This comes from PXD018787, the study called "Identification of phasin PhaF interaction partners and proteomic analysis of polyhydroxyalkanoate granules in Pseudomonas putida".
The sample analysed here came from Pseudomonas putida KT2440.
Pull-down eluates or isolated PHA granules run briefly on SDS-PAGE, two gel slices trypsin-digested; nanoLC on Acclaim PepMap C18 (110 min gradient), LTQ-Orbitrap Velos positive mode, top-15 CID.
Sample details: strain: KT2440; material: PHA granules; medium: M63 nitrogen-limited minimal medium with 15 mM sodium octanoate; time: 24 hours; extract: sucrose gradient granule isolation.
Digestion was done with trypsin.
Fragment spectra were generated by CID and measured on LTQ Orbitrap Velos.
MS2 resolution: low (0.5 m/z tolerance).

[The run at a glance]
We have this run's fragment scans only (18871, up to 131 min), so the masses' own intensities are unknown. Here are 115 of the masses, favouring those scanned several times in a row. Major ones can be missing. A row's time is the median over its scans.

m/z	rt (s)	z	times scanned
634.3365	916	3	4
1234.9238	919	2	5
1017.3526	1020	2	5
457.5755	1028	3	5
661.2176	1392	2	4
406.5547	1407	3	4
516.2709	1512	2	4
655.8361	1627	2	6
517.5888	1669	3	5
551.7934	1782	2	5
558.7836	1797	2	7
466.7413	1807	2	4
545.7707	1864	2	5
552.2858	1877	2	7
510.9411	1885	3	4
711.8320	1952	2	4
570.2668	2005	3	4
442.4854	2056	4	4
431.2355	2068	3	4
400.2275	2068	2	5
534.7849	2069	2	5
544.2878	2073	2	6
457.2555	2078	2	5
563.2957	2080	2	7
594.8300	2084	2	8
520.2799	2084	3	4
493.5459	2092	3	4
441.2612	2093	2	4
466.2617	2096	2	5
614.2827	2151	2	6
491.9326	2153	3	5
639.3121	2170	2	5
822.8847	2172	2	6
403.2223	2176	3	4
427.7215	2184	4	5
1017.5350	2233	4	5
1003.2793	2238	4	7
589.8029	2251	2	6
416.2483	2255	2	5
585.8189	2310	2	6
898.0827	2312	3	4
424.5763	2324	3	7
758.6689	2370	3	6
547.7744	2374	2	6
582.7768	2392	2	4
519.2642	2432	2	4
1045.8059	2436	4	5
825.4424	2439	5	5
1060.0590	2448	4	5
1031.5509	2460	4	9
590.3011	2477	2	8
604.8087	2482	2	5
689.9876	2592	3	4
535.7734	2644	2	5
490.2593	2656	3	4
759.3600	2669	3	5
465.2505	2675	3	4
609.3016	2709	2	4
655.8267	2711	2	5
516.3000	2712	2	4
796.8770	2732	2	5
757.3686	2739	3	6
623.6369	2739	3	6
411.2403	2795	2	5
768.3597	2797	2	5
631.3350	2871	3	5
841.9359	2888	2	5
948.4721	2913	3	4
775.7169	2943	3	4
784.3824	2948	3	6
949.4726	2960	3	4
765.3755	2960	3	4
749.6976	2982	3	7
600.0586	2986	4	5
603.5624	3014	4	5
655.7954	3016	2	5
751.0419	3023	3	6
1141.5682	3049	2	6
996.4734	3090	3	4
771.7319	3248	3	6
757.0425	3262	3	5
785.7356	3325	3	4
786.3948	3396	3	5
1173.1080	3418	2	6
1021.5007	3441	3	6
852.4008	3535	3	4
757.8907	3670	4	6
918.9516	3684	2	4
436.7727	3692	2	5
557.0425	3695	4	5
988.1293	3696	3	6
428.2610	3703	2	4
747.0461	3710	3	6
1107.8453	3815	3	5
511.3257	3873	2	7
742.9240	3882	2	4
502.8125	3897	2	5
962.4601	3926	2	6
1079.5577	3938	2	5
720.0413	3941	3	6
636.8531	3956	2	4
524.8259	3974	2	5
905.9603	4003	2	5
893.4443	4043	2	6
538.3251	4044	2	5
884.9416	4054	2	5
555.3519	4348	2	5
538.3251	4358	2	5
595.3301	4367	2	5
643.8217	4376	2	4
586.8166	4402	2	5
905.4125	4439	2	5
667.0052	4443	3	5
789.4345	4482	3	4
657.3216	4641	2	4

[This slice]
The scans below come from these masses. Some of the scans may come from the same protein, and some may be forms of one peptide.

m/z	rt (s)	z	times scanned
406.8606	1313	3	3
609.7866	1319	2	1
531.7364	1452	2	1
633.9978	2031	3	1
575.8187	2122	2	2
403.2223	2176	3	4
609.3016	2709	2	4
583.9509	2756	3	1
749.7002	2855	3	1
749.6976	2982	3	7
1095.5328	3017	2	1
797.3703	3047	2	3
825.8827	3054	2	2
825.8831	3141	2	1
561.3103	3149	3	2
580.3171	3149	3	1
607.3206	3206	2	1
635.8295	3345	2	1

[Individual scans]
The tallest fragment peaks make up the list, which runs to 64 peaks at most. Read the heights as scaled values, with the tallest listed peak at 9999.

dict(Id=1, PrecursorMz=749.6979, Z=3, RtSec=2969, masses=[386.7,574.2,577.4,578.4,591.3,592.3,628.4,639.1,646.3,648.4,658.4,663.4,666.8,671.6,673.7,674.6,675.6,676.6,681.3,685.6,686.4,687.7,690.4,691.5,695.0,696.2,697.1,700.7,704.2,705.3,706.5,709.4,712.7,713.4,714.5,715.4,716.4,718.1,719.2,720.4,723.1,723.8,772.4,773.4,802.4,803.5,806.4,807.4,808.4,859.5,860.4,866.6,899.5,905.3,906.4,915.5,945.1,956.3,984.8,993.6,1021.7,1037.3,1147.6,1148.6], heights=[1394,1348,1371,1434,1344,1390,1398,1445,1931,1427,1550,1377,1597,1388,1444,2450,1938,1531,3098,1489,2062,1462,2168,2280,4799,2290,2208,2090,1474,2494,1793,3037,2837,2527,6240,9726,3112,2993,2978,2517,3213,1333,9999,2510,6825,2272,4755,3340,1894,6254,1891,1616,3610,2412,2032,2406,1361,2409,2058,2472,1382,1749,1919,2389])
Proposed peptide: KELQDWVSSSDLSPQD(cam)ISR (15%); else KELQD(cam)WVSSSDLSPQDISR (5%); else KELQDWVSSSD(cam)LSPQDISR (5%); else KE(cam)LQDWVSSSDLSPQDISR (5%); else something unlisted (70%)
Too few site-determining ions to place the modification firmly.
From: Poly(3-hydroxyalkanoate) polymerase 1 (phaA, Q88D25), if the peptide is right
Matched peaks, assuming the first:
y6: 772.4
y7: 859.5
b7: 899.5
b12(2+): 695.0
b17(2+): 993.6
b18(2+): 1037.3
y5-NH3: 658.4
y6+i: 773.4
y7+i: 860.4

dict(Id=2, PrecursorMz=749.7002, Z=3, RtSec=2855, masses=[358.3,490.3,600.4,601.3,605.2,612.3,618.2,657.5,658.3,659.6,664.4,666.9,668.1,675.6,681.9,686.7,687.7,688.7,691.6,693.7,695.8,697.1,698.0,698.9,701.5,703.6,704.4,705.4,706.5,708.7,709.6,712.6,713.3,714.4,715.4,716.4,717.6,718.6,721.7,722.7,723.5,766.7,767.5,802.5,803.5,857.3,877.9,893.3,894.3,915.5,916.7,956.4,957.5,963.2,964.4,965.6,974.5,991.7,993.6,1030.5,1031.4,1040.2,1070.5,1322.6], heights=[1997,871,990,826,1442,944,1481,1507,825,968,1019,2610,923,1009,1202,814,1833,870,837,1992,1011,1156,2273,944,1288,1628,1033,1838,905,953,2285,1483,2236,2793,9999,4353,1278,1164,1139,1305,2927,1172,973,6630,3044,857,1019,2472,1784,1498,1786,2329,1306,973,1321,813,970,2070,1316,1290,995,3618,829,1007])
Proposed peptide: (cam)-KELQDWVSSSDLSPQDISR (35%); else KELQD(cam)WVSSSDLSPQDISR (15%); else K(cam)ELQDWVSSSDLSPQDISR (15%); else KE(cam)LQDWVSSSDLSPQDISR (10%); else something unlisted (25%)
Too few site-determining ions to place the modification firmly.
From: Poly(3-hydroxyalkanoate) polymerase 1 (phaA, Q88D25), if the peptide is right
Matched peaks, assuming the first:
y4: 490.3
y5: 618.2
y6: 715.4
y6(2+): 358.3
y7: 802.5
y8: 915.5
y9: 1030.5
y13(2+): 695.8
b7: 956.4
b11(2+): 666.9
b12(2+): 723.5
b17(2+): 993.6
b12-H2O(2+): 714.4
y6+i: 716.4
y7+i: 803.5
b7+i: 957.5

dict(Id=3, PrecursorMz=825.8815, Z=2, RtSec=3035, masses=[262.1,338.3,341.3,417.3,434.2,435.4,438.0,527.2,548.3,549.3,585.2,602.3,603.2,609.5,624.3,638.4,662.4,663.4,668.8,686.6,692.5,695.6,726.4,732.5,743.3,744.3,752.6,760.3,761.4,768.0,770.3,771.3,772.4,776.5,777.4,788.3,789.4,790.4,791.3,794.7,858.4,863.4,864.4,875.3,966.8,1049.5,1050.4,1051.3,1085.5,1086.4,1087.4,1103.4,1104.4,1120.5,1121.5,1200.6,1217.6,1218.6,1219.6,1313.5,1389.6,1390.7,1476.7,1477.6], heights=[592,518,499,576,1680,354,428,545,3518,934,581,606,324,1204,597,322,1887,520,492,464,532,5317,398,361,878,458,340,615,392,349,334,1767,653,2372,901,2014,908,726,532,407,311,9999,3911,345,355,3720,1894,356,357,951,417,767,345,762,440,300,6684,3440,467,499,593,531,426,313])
Proposed peptide: FND(cam)PAWSNNPLYR (90%)
From: Poly(3-hydroxyalkanoate) polymerase 1 (phaA, Q88D25)
Matched peaks:
y2: 338.3
y4: 548.3
y5: 662.4
y6: 776.5
y7: 863.4
y8: 1049.5
y9: 1120.5
y10: 1217.6
y10(2+): 609.5
y11: 1389.6
y11(2+): 695.6
b2: 262.1
b5: 602.3
b6: 788.3
b7: 875.3
b9: 1103.4
b11: 1313.5
b12: 1476.7
y12-H2O(2+): 743.3
b5-NH3: 585.2
b6-H2O: 770.3
b6-NH3: 771.3
b7-NH3: 858.4
b9-H2O: 1085.5
b9-NH3: 1086.4
a6: 760.3
b3 or y3-NH3: 434.2
y4+i: 549.3
y5+i: 663.4
b6-NH3+i: 772.4
y6+i: 777.4
b6+i: 789.4
y7+i: 864.4
y8+i: 1050.4
b9-NH3+i: 1087.4
b9+i: 1104.4
y9+i: 1121.5
y10+i: 1218.6
y11+i: 1390.7
b12+i: 1477.6

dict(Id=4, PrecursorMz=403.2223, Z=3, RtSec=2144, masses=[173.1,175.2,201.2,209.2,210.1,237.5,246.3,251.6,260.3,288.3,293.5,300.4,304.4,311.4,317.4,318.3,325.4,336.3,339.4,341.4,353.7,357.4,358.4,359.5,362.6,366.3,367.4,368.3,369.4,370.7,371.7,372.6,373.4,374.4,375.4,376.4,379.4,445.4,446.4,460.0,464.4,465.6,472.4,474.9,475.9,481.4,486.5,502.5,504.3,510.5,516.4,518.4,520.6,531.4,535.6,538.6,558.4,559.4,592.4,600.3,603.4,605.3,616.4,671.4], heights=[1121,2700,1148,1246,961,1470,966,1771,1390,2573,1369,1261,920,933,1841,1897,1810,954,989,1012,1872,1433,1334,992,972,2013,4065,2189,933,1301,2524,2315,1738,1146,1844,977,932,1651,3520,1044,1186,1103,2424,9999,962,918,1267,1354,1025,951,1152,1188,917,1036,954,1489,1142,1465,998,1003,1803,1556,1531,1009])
Proposed peptide: HVAHFGLE(cam)LK (55%); else something unlisted (45%)
From: Poly(3-hydroxyalkanoate) polymerase 1 (phaA, Q88D25), if the peptide is right
Matched peaks:
y2: 260.3
y3: 446.4
y4: 559.4
y5: 616.4
y8(2+): 486.5
b4: 445.4
b5: 592.4
b6(2+): 325.4
b8(2+): 474.9
b9(2+): 531.4
a2: 209.2

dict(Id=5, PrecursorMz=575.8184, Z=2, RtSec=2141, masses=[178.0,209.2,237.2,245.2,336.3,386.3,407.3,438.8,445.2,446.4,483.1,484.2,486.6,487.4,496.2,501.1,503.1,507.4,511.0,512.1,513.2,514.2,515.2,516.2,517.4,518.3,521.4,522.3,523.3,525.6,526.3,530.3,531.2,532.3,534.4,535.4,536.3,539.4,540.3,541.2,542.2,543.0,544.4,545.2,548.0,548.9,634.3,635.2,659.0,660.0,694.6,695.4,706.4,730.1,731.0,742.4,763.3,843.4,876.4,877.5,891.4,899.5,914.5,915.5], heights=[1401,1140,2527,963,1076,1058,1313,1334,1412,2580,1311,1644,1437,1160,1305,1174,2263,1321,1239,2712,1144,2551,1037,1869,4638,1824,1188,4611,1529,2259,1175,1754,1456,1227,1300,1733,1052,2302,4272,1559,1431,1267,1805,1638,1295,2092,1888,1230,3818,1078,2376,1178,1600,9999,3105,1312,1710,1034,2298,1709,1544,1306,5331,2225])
Proposed peptide: HVAHFGLELK (98%)
From: Poly(3-hydroxyalkanoate) polymerase 1 (phaA, Q88D25)
Matched peaks:
y6: 706.4
y7: 843.4
y8: 914.5
y9(2+): 507.4
b2: 237.2
b4: 445.2
b8: 891.4
a2: 209.2
y8+i: 915.5

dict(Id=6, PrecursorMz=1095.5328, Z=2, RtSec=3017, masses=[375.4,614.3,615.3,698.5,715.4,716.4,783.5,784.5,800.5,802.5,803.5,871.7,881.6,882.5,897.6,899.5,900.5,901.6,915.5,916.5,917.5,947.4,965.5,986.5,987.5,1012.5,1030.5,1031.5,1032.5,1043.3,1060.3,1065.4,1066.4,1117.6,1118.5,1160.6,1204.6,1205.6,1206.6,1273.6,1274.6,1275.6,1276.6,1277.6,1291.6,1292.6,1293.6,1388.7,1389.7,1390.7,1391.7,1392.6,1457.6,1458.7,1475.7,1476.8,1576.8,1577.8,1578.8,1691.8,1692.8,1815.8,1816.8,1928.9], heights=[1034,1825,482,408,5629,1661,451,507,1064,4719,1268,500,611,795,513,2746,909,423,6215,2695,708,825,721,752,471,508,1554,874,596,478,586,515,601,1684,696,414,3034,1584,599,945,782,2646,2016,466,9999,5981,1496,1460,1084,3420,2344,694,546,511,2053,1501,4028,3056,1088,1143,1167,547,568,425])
Proposed peptide: KELQDWVSSSDLSPQDISR (99%)
From: Poly(3-hydroxyalkanoate) polymerase 1 (phaA, Q88D25)
Matched peaks:
y3: 375.4
y6: 715.4
y7: 802.5
y8: 915.5
y9: 1030.5
y10: 1117.6
y11: 1204.6
y12: 1291.6
y13: 1390.7
y14: 1576.8
y15: 1691.8
b5: 614.3
b6: 800.5
b7: 899.5
b8: 986.5
b10: 1160.6
b11: 1275.6
b12: 1388.7
b13: 1475.7
b16: 1815.8
b17: 1928.9
y6-NH3: 698.5
y7-H2O: 784.5
y8-H2O: 897.6
y9-H2O: 1012.5
y12-H2O: 1273.6
b6-NH3: 783.5
b7-H2O: 881.6
b7-NH3: 882.5
b13-H2O: 1457.6
b5+i: 615.3
y6+i: 716.4
y7+i: 803.5
b7+i: 900.5
y8+i: 916.5
b8+i: 987.5
y10+i: 1118.5
y11+i: 1205.6
b11+i: 1276.6
y12+i: 1292.6
b12+i: 1389.7
y13+i: 1391.7
b13+i: 1476.8
y14+i: 1577.8
y15+i: 1692.8
b16+i: 1816.8

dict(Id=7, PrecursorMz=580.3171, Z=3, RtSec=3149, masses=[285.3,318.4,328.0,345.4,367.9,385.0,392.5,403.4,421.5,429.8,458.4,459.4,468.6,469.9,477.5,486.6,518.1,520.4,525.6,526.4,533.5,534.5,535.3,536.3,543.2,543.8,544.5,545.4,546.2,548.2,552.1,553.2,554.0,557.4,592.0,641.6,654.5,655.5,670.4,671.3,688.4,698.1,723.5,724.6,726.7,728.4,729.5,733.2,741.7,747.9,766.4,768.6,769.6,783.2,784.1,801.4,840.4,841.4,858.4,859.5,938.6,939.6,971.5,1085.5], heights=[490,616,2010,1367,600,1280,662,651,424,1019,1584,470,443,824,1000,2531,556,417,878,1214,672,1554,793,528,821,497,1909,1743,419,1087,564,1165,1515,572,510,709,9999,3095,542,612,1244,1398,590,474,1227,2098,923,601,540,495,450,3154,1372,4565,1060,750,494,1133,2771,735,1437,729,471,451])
Proposed peptide: (cam)-QASENTLGLNPVIGIR (45%); else QASE(cam)NTLGLNPVIGIR (20%); else something unlisted (35%)
Too few site-determining ions to place the modification firmly.
From: Poly(3-hydroxyalkanoate) polymerase 1 (phaA, Q88D25), if the peptide is right
Matched peaks, assuming the first:
y3: 345.4
y4: 458.4
y5: 557.4
y6: 654.5
y6(2+): 328.0
y7: 768.6
y7(2+): 385.0
y9: 938.6
y9(2+): 469.9
y10(2+): 526.4
b6: 688.4
b7: 801.4
b8: 858.4
b8(2+): 429.8
b9: 971.5
b9(2+): 486.6
b10: 1085.5
b11(2+): 592.0
b12(2+): 641.6
b13(2+): 698.1
b14(2+): 726.7
b15(2+): 783.2
b6-H2O: 670.4
b6-NH3: 671.3
b8-H2O: 840.4
b9-H2O(2+): 477.5
b10-H2O(2+): 534.5
y4+i: 459.4
y6+i: 655.5
y7+i: 769.6
b8+i: 859.5
y9+i: 939.6

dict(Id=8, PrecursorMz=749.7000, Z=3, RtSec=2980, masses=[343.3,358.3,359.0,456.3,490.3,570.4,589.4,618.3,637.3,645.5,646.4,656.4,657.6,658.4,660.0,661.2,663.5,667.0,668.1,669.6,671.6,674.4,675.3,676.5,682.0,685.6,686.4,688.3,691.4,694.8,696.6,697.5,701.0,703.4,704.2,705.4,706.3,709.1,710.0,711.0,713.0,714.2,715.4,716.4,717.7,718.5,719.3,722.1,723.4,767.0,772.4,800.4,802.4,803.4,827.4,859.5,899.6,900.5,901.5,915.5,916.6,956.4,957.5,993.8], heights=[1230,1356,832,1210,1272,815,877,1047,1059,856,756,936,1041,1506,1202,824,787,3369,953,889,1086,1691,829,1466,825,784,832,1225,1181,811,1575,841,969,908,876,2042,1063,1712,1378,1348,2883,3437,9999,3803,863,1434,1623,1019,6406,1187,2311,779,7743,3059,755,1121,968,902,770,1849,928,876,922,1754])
Proposed peptide: KELQDWVSSSD(cam)LSPQDISR (10%); else (cam)-KELQDWVSSSDLSPQDISR (10%); else KELQD(cam)WVSSSDLSPQDISR (5%); else KE(cam)LQDWVSSSDLSPQDISR (5%); else something unlisted (70%)
Too few site-determining ions to place the modification firmly.
From: Poly(3-hydroxyalkanoate) polymerase 1 (phaA, Q88D25), if the peptide is right
Matched peaks, assuming the first:
y4: 490.3
y5: 618.3
y6: 715.4
y7: 802.4
y8: 915.5
b6: 800.4
b7: 899.6
b11(2+): 667.0
b12(2+): 723.4
b13(2+): 767.0
b17(2+): 993.8
a3: 343.3
y3-NH3 or y6(2+): 358.3
y6+i: 716.4
y7+i: 803.4
y8+i: 916.6

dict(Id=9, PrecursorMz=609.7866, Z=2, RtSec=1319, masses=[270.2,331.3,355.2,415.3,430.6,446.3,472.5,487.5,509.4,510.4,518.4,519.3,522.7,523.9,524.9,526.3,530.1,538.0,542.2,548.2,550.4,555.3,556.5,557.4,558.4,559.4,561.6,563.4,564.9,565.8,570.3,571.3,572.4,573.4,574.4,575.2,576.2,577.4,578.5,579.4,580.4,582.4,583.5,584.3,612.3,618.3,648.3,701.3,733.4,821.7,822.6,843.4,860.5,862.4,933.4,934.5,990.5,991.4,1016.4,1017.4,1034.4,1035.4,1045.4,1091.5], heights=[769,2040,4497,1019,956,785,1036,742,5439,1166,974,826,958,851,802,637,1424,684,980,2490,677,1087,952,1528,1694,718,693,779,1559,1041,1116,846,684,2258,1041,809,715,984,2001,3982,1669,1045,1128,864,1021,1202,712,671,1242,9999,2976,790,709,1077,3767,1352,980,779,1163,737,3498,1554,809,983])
Proposed peptide: SSLAPDSDDRR (90%)
From: Poly(3-hydroxyalkanoate) polymerase 1 (phaA, Q88D25)
Matched peaks:
y2: 331.3
y3: 446.3
y5: 648.3
y7: 860.5
y7-NH3: 843.4
b3-H2O: 270.2
y9(2+) or b10(2+): 522.7

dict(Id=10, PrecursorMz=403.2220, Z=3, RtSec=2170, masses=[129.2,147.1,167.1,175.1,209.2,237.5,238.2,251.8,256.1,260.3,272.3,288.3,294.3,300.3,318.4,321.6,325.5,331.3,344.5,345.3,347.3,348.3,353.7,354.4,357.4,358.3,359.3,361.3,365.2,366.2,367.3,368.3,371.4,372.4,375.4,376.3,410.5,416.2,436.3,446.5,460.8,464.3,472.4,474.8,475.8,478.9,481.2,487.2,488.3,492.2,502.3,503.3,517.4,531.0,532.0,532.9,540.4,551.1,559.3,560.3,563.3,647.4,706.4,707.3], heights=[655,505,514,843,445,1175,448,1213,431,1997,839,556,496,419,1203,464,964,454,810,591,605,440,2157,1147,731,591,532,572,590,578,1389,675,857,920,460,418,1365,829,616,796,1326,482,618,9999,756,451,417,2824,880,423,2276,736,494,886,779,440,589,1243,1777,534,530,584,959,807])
Proposed peptide: (cam)-HVAHFGLELK (55%); else H(cam)VAHFGLELK (15%); else something unlisted (30%)
Too few site-determining ions to place the modification firmly.
From: Poly(3-hydroxyalkanoate) polymerase 1 (phaA, Q88D25), if the peptide is right
Matched peaks, assuming the first:
y1: 147.1
y2: 260.3
y5: 559.3
b2: 294.3
b3: 365.2
b5(2+): 325.5
b7(2+): 410.5
b8(2+): 474.8
a1: 167.1
b4(2+) or y4(2+): 251.8
b6(2+) or y6(2+): 353.7
b4 or y4: 502.3
y6 or b6: 706.4
y5+i: 560.3

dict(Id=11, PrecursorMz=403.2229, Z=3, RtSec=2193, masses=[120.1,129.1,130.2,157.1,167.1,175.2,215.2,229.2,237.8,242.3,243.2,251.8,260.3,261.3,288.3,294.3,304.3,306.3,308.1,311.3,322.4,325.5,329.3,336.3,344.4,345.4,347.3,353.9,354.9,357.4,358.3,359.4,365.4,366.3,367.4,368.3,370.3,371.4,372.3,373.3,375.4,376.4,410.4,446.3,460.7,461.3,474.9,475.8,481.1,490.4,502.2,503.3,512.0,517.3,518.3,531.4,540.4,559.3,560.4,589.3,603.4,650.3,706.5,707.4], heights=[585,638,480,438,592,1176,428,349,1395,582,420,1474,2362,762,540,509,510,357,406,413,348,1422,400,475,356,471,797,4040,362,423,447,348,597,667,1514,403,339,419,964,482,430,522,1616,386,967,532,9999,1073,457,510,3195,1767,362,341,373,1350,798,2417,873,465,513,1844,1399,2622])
Proposed peptide: (cam)-HVAHFGLELK (55%); else H(cam)VAHFGLELK (15%); else something unlisted (30%)
Too few site-determining ions to place the modification firmly.
From: Poly(3-hydroxyalkanoate) polymerase 1 (phaA, Q88D25), if the peptide is right
Matched peaks, assuming the first:
y2: 260.3
y5: 559.3
b2: 294.3
b5(2+): 325.5
b7(2+): 410.4
b8(2+): 474.9
b9(2+): 531.4
y3-NH3: 372.3
a1: 167.1
b4(2+) or y4(2+): 251.8
y6(2+) or b6(2+): 353.9
y4 or b4: 502.2
y6 or b6: 706.5
F immonium: 120.1
y5+i: 560.4

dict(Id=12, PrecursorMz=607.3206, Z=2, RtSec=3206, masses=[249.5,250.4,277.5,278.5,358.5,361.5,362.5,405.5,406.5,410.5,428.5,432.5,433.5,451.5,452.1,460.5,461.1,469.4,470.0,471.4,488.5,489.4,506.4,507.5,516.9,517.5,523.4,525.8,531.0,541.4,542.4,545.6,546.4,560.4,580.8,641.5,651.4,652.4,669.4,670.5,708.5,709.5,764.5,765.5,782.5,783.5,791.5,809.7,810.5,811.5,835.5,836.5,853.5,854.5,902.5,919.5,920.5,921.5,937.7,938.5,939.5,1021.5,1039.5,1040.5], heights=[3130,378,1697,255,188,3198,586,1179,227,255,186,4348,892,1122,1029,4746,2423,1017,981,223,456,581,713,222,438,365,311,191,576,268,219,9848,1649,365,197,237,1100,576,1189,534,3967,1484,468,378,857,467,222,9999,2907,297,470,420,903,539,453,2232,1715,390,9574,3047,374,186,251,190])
Proposed peptide: YLQTYLAWR (99%)
From: Poly(3-hydroxyalkanoate) polymerase 1 (phaA, Q88D25)
Matched peaks:
y2: 361.5
y3: 432.5
y4: 545.6
y5: 708.5
y6: 809.7
y7: 937.7
y7(2+): 469.4
b2: 277.5
b3: 405.5
b4: 506.4
b5: 669.4
b6: 782.5
b7: 853.5
y6-H2O: 791.5
b4-H2O: 488.5
b4-NH3: 489.4
b5-H2O: 651.4
b6-H2O: 764.5
a2: 249.5
y2+i: 362.5
b3+i: 406.5
y3+i: 433.5
b4+i: 507.5
y4+i: 546.4
b5+i: 670.5
y5+i: 709.5
b6+i: 783.5
y6+i: 810.5
b7+i: 854.5
y7+i: 938.5

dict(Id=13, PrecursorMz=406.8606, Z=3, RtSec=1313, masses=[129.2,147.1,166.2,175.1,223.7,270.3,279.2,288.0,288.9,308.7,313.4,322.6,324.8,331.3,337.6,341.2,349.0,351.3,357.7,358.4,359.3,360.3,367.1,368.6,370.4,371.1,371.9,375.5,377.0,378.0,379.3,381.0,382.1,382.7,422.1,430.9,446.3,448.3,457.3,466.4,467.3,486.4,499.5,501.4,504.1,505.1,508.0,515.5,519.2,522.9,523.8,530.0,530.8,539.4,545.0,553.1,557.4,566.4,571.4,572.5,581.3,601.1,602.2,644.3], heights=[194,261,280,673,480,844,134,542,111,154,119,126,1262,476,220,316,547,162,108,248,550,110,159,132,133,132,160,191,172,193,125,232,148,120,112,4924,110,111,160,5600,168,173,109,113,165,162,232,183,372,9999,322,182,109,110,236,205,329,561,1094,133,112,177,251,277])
Proposed peptide: SSLAPDSDDRR (99%)
From: Poly(3-hydroxyalkanoate) polymerase 1 (phaA, Q88D25)
Matched peaks:
y2: 331.3
y2(2+): 166.2
y3(2+): 223.7
y5(2+): 324.8
y7(2+): 430.9
y8(2+): 466.4
y10(2+): 566.4
b4: 359.3
b6: 571.4
b3-H2O: 270.3
b4-H2O: 341.2
a2: 147.1
y9(2+) or b10(2+): 522.9
b4+i: 360.3
b6+i: 572.5

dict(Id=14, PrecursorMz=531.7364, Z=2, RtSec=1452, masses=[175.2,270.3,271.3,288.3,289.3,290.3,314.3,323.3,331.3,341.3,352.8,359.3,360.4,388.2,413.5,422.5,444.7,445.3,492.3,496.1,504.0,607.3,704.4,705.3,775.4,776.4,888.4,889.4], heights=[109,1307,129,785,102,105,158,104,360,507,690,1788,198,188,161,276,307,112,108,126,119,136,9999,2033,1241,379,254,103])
Proposed peptide: SSLAPDSDDR (99%)
From: Poly(3-hydroxyalkanoate) polymerase 1 (phaA, Q88D25)
Matched peaks:
y4: 492.3
y6: 704.4
y6(2+): 352.8
y7: 775.4
y8(2+): 444.7
b3: 288.3
b4: 359.3
b3-H2O: 270.3
b4-H2O: 341.3
a4: 331.3
b4+i: 360.4
y6+i: 705.3
y7+i: 776.4

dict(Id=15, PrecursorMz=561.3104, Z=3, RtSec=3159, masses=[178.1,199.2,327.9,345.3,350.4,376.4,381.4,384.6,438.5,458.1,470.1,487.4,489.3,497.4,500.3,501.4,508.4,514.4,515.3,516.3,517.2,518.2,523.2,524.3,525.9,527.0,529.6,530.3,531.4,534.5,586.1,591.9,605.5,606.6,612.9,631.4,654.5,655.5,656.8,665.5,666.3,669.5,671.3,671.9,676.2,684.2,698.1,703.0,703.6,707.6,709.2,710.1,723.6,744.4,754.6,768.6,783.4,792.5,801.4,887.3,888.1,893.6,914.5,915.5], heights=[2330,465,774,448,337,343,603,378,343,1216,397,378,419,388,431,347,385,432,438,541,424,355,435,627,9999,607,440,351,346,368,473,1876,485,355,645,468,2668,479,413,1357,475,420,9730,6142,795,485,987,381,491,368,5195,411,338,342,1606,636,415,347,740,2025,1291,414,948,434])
Proposed peptide: QASENTLGLNPVIGIR (99%)
From: Poly(3-hydroxyalkanoate) polymerase 1 (phaA, Q88D25)
Matched peaks:
y3: 345.3
y6: 654.5
y10(2+): 525.9
b5: 530.3
b6: 631.4
b7: 744.4
b8: 801.4
b9: 914.5
b14(2+): 698.1
b15(2+): 754.6
b8-H2O: 783.4
b9(2+) or y4: 458.1
y6+i: 655.5
b9+i: 915.5

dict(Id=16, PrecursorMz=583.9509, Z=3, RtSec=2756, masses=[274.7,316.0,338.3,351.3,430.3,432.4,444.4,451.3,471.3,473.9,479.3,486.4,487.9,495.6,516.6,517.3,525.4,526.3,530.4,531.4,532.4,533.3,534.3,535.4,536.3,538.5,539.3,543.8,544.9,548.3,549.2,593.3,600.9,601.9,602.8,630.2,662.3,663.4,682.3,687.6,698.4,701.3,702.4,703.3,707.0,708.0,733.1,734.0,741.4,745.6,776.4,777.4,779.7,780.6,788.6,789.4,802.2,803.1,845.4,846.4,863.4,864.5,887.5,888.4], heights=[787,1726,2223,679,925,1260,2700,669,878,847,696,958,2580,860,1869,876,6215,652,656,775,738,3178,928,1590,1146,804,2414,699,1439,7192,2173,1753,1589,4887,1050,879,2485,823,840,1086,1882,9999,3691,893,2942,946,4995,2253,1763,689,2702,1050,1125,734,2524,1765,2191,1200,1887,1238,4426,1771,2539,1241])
Relative to scan 3, the neutral mass is about 99.08 Da heavier. Shared peaks include that scan's y2, y4, y5, y6 and y7. Moved by the same mass: that scan's b5 to 701.3 (b6 here), b6 to 887.5 (b7 here).
Proposed peptide: RFNDPAWSNNPLYR (99%)
From: Poly(3-hydroxyalkanoate) polymerase 1 (phaA, Q88D25)
Matched peaks:
y2: 338.3
y3: 451.3
y4: 548.3
y4(2+): 274.7
y5: 662.3
y6: 776.4
y7: 863.4
y7(2+): 432.4
y8(2+): 525.4
b4: 533.3
b6: 701.3
b6(2+): 351.3
b7: 887.5
b7(2+): 444.4
b8(2+): 487.9
b9(2+): 544.9
b10(2+): 601.9
b12(2+): 707.0
y4-H2O: 530.4
y4-NH3: 531.4
b13(2+) or y13-H2O(2+): 788.6
b4+i: 534.3
y4+i: 549.2
y5+i: 663.4
b6+i: 702.4
y6+i: 777.4
y7+i: 864.5
b7+i: 888.4

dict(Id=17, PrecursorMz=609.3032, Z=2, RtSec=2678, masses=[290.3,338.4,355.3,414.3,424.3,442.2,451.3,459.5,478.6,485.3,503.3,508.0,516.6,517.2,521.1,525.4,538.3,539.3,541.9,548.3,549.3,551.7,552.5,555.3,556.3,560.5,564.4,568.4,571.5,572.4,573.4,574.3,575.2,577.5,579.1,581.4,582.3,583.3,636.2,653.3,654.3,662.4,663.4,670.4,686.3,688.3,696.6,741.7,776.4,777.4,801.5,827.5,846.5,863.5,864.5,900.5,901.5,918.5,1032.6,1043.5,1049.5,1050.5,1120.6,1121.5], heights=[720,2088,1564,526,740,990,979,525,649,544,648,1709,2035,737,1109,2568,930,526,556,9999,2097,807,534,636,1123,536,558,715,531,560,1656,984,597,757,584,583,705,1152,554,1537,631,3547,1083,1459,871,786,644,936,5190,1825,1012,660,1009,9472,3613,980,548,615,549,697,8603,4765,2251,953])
Compared with scan 3, this peptide measures about 433.16 Da lighter. The peaks in common include scan 3's y2, y4, y5, y6, y7, y8 and y9. Shifted by that mass: that scan's b6 to 355.3 (b3 here), b7 to 442.2 (b4 here), b9 to 670.4 (b6 here), b12 to 1043.5 (b9 here).
Proposed peptide: PAWSNNPLYR (99%)
From: Poly(3-hydroxyalkanoate) polymerase 1 (phaA, Q88D25)
Matched peaks:
y2: 338.4
y3: 451.3
y4: 548.3
y5: 662.4
y6: 776.4
y7: 863.5
y8: 1049.5
y8(2+): 525.4
y9: 1120.6
b3: 355.3
b4: 442.2
b5: 556.3
b6: 670.4
b9: 1043.5
y7-NH3: 846.5
y8-NH3: 1032.6
b4-H2O: 424.3
b5-H2O: 538.3
b6-NH3: 653.3
a4: 414.3
y4+i: 549.3
b6-NH3+i: 654.3
y5+i: 663.4
y6+i: 777.4
y7+i: 864.5
y8+i: 1050.5
y9+i: 1121.5

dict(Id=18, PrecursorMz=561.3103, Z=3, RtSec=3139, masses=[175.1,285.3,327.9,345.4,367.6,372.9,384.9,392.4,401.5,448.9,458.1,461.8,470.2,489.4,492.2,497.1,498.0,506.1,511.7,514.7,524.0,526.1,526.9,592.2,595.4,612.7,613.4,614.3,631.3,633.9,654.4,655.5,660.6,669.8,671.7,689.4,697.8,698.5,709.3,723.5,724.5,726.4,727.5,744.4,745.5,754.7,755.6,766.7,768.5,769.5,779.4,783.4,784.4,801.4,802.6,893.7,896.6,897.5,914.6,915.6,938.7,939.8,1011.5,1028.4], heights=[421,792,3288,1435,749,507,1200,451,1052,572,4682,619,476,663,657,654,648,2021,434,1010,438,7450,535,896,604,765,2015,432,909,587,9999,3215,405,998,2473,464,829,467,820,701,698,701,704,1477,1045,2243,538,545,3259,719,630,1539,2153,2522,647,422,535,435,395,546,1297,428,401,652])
Same precursor as scan 15 and at about the same time. Recurring here: that scan's b7, b8, b9, b14(2+), b15(2+), y3, y6 and y10(2+).
Proposed peptide: QASENTLGLNPVIGIR (99%)
From: Poly(3-hydroxyalkanoate) polymerase 1 (phaA, Q88D25)
Matched peaks:
y1: 175.1
y3: 345.4
y6: 654.4
y6(2+): 327.9
y7: 768.5
y7(2+): 384.9
y9: 938.7
y10(2+): 526.1
y12(2+): 633.9
b6: 631.3
b7: 744.4
b8: 801.4
b8(2+): 401.5
b9: 914.6
b9(2+): 458.1
b10(2+): 514.7
b13(2+): 669.8
b14(2+): 697.8
b15(2+): 754.7
b7-H2O: 726.4
b8-H2O: 783.4
b8-NH3: 784.4
b10-NH3: 1011.5
y6+i: 655.5
y7+i: 769.5
b8+i: 802.6
y9+i: 939.8

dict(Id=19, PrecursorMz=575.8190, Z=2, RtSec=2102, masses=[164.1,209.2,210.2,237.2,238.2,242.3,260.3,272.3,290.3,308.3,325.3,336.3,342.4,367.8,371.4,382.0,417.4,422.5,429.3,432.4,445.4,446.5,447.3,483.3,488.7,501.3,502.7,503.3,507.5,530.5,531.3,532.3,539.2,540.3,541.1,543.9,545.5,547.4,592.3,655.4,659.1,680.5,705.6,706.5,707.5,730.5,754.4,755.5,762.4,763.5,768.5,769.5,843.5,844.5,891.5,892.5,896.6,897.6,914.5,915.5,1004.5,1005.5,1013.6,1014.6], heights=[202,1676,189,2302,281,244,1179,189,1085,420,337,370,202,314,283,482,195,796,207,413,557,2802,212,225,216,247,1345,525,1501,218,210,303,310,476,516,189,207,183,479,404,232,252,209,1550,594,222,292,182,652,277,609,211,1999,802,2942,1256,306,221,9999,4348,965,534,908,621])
Same precursor as scan 5. The peaks in common include that scan's b2, b4, b8, y6, y7, y8 and y9(2+).
Proposed peptide: HVAHFGLELK (99%)
From: Poly(3-hydroxyalkanoate) polymerase 1 (phaA, Q88D25)
Matched peaks:
y2: 260.3
y6: 706.5
y7: 843.5
y8: 914.5
y9: 1013.6
y9(2+): 507.5
b2: 237.2
b3: 308.3
b4: 445.4
b5: 592.3
b7: 762.4
b8: 891.5
b8(2+): 446.5
b9: 1004.5
y2-H2O: 242.3
y8-H2O: 896.6
b3-H2O: 290.3
a2: 209.2
y6+i: 707.5
b7+i: 763.5
y7+i: 844.5
b8+i: 892.5
y8+i: 915.5
b9+i: 1005.5
y9+i: 1014.6

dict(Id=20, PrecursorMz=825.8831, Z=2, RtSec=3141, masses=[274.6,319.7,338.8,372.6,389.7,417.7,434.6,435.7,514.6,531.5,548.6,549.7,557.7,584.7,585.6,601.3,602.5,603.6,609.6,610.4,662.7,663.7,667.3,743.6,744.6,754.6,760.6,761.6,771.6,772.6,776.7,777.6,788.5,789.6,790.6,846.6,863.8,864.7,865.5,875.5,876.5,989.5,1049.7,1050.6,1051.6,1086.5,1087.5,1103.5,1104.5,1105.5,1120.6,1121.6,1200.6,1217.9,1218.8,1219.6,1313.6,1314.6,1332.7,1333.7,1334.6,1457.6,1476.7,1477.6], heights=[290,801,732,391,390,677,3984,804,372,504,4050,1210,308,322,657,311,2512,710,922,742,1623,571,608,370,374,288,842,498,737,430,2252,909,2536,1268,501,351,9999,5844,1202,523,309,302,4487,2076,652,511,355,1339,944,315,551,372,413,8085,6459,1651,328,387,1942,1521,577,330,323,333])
Same precursor as scan 3, but 2 min later. A modification may sit on another residue here, which would move the fragments between the two sites. Recurring here: that scan's b9, y4, y5, y6, y7, y8, y10 and y10(2+).
Proposed peptide: (cam)-FNDPAWSNNPLYR (70%); else something unlisted (30%)
From: Poly(3-hydroxyalkanoate) polymerase 1 (phaA, Q88D25), if the peptide is right
Matched peaks:
y4: 548.6
y5: 662.7
y6: 776.7
y7: 863.8
y8: 1049.7
y10: 1217.9
y10(2+): 609.6
y11: 1332.7
b3: 434.6
b5: 602.5
b6: 788.5
b7: 875.5
b8: 989.5
b9: 1103.5
y7-NH3: 846.6
b4-NH3: 514.6
b5-NH3: 585.6
b6-NH3: 771.6
a6: 760.6
b3+i: 435.7
y4+i: 549.7
b5+i: 603.6
y5+i: 663.7
b6-NH3+i: 772.6
y6+i: 777.6
b6+i: 789.6
y7+i: 864.7
b7+i: 876.5
y8+i: 1050.6
b9+i: 1104.5
y10+i: 1218.8
y11+i: 1333.7

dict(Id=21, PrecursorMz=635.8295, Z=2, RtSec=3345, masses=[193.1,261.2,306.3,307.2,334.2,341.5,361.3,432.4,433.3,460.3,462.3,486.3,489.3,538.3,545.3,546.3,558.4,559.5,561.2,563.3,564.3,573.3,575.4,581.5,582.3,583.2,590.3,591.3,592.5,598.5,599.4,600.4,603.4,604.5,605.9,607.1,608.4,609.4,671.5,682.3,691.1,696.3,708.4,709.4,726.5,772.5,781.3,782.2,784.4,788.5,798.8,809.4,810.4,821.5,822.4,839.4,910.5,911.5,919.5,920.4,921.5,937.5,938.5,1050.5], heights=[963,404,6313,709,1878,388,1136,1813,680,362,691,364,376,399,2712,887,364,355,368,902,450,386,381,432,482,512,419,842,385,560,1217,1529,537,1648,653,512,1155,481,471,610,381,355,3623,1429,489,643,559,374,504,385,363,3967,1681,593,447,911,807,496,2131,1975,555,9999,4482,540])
Relative to scan 12, the neutral mass is about 57.02 Da heavier. Recurring here: scan 12's y2, y3, y5, y6 and y7. Moved by the same mass: that scan's b2 to 334.2, b3 to 462.3, b4 to 563.3, b5 to 726.5, b6 to 839.4.
Proposed peptide: (cam)-YLQTYLAWR (80%); else something unlisted (20%)
From: Poly(3-hydroxyalkanoate) polymerase 1 (phaA, Q88D25), if the peptide is right
Matched peaks:
y2: 361.3
y3: 432.4
y5: 708.4
y6: 809.4
y7: 937.5
y8: 1050.5
b2: 334.2
b3: 462.3
b4: 563.3
b5: 726.5
b6: 839.4
b7: 910.5
y7-H2O: 919.5
a1: 193.1
a2: 306.3
y4 or b4-H2O: 545.3
y3+i: 433.3
b4+i: 564.3
y6+i: 810.4
b7+i: 911.5
y7+i: 938.5

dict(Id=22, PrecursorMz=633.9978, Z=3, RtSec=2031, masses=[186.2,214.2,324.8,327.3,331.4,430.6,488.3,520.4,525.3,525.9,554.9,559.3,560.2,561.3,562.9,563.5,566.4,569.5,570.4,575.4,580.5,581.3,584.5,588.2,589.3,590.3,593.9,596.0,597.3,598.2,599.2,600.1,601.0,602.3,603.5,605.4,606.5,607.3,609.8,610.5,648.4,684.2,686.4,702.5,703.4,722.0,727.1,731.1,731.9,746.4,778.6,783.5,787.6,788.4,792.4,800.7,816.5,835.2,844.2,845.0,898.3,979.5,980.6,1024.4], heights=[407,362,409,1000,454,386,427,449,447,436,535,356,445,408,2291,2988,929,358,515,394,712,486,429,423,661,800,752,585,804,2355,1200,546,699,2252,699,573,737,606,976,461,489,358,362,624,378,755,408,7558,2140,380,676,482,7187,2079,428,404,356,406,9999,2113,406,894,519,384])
Proposed peptide: NVLLGK(cam)SSLAPDSDDRR (90%)
From: Poly(3-hydroxyalkanoate) polymerase 1 (phaA, Q88D25)
Matched peaks:
y5: 648.4
y10(2+): 566.4
y11(2+): 609.8
y12(2+): 702.5
y13(2+): 731.1
y14(2+): 787.6
y15(2+): 844.2
b2: 214.2
b3: 327.3
b11(2+): 569.5
a2: 186.2

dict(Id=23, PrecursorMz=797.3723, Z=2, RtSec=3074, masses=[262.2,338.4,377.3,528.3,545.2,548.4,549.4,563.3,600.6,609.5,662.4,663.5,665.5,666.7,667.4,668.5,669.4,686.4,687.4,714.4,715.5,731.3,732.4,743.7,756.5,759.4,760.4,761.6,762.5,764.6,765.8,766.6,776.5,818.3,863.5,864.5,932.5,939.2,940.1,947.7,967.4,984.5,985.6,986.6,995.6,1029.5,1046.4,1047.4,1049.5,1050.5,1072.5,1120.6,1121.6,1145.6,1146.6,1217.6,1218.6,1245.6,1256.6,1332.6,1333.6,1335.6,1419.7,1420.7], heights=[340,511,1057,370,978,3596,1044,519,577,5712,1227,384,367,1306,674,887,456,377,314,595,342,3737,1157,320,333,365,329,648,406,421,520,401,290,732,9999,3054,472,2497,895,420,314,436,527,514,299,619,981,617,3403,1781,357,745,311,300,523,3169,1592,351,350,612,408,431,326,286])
Compared with scan 3, the neutral mass is about 57.02 Da lighter. Recurring here: scan 3's y4, y5, y6, y7, y8, y9, y10 and y10(2+). Shifted by that mass: scan 3's b5 to 545.2, b6 to 731.3, b7 to 818.3, b9 to 1046.4, b11 to 1256.6.
Proposed peptide: FNDPAWSNNPLYR (99%)
From: Poly(3-hydroxyalkanoate) polymerase 1 (phaA, Q88D25)
Matched peaks:
y4: 548.4
y5: 662.4
y6: 776.5
y7: 863.5
y8: 1049.5
y9: 1120.6
y10: 1217.6
y10(2+): 609.5
y11: 1332.6
y11(2+): 666.7
b2: 262.2
b3: 377.3
b5: 545.2
b6: 731.3
b7: 818.3
b8: 932.5
b9: 1046.4
b11: 1256.6
b12: 1419.7
y6-NH3: 759.4
b5-NH3: 528.3
b6-NH3: 714.4
b9-NH3: 1029.5
y4+i: 549.4
y5+i: 663.5
b6-NH3+i: 715.5
b6+i: 732.4
y7+i: 864.5
b9+i: 1047.4
y8+i: 1050.5
y9+i: 1121.6
y10+i: 1218.6
y11+i: 1333.6
b12+i: 1420.7

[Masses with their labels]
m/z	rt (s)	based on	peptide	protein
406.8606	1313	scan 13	SSLAPDSDDRR	phaA
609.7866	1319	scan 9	SSLAPDSDDRR	phaA
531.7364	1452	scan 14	SSLAPDSDDR	phaA
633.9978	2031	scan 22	NVLLGK(cam)SSLAPDSDDRR	phaA
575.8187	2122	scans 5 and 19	HVAHFGLELK	phaA
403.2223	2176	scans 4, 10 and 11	(cam)-HVAHFGLELK (uncertain)	phaA, if the peptide is right
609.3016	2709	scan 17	PAWSNNPLYR	phaA
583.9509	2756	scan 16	RFNDPAWSNNPLYR	phaA
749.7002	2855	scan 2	(cam)-KELQDWVSSSDLSPQDISR (only a guess)	phaA, if the peptide is right
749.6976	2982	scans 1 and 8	KELQDWVSSSDLSPQD(cam)ISR (only a guess)	phaA, if the peptide is right
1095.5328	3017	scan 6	KELQDWVSSSDLSPQDISR	phaA
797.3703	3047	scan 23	FNDPAWSNNPLYR	phaA
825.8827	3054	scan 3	FND(cam)PAWSNNPLYR	phaA
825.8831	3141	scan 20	(cam)-FNDPAWSNNPLYR (uncertain)	phaA, if the peptide is right
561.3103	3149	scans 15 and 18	QASENTLGLNPVIGIR	phaA
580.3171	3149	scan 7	(cam)-QASENTLGLNPVIGIR (only a guess)	phaA, if the peptide is right
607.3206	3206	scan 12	YLQTYLAWR	phaA
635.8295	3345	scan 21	(cam)-YLQTYLAWR (uncertain)	phaA, if the peptide is right

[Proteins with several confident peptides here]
- Scans 3, 5, 6, 9, 12, 13, 14, 15, 16, 17, 18, 19, 22 and 23: 10 peptides of Poly(3-hydroxyalkanoate) polymerase 1 (phaA, Q88D25). These scans cover residues 12-27, 52-91 and 93-120 of its 559 residues. Scans 1, 2, 4, 7, 8, 10, 11, 20 and 21 may belong here too.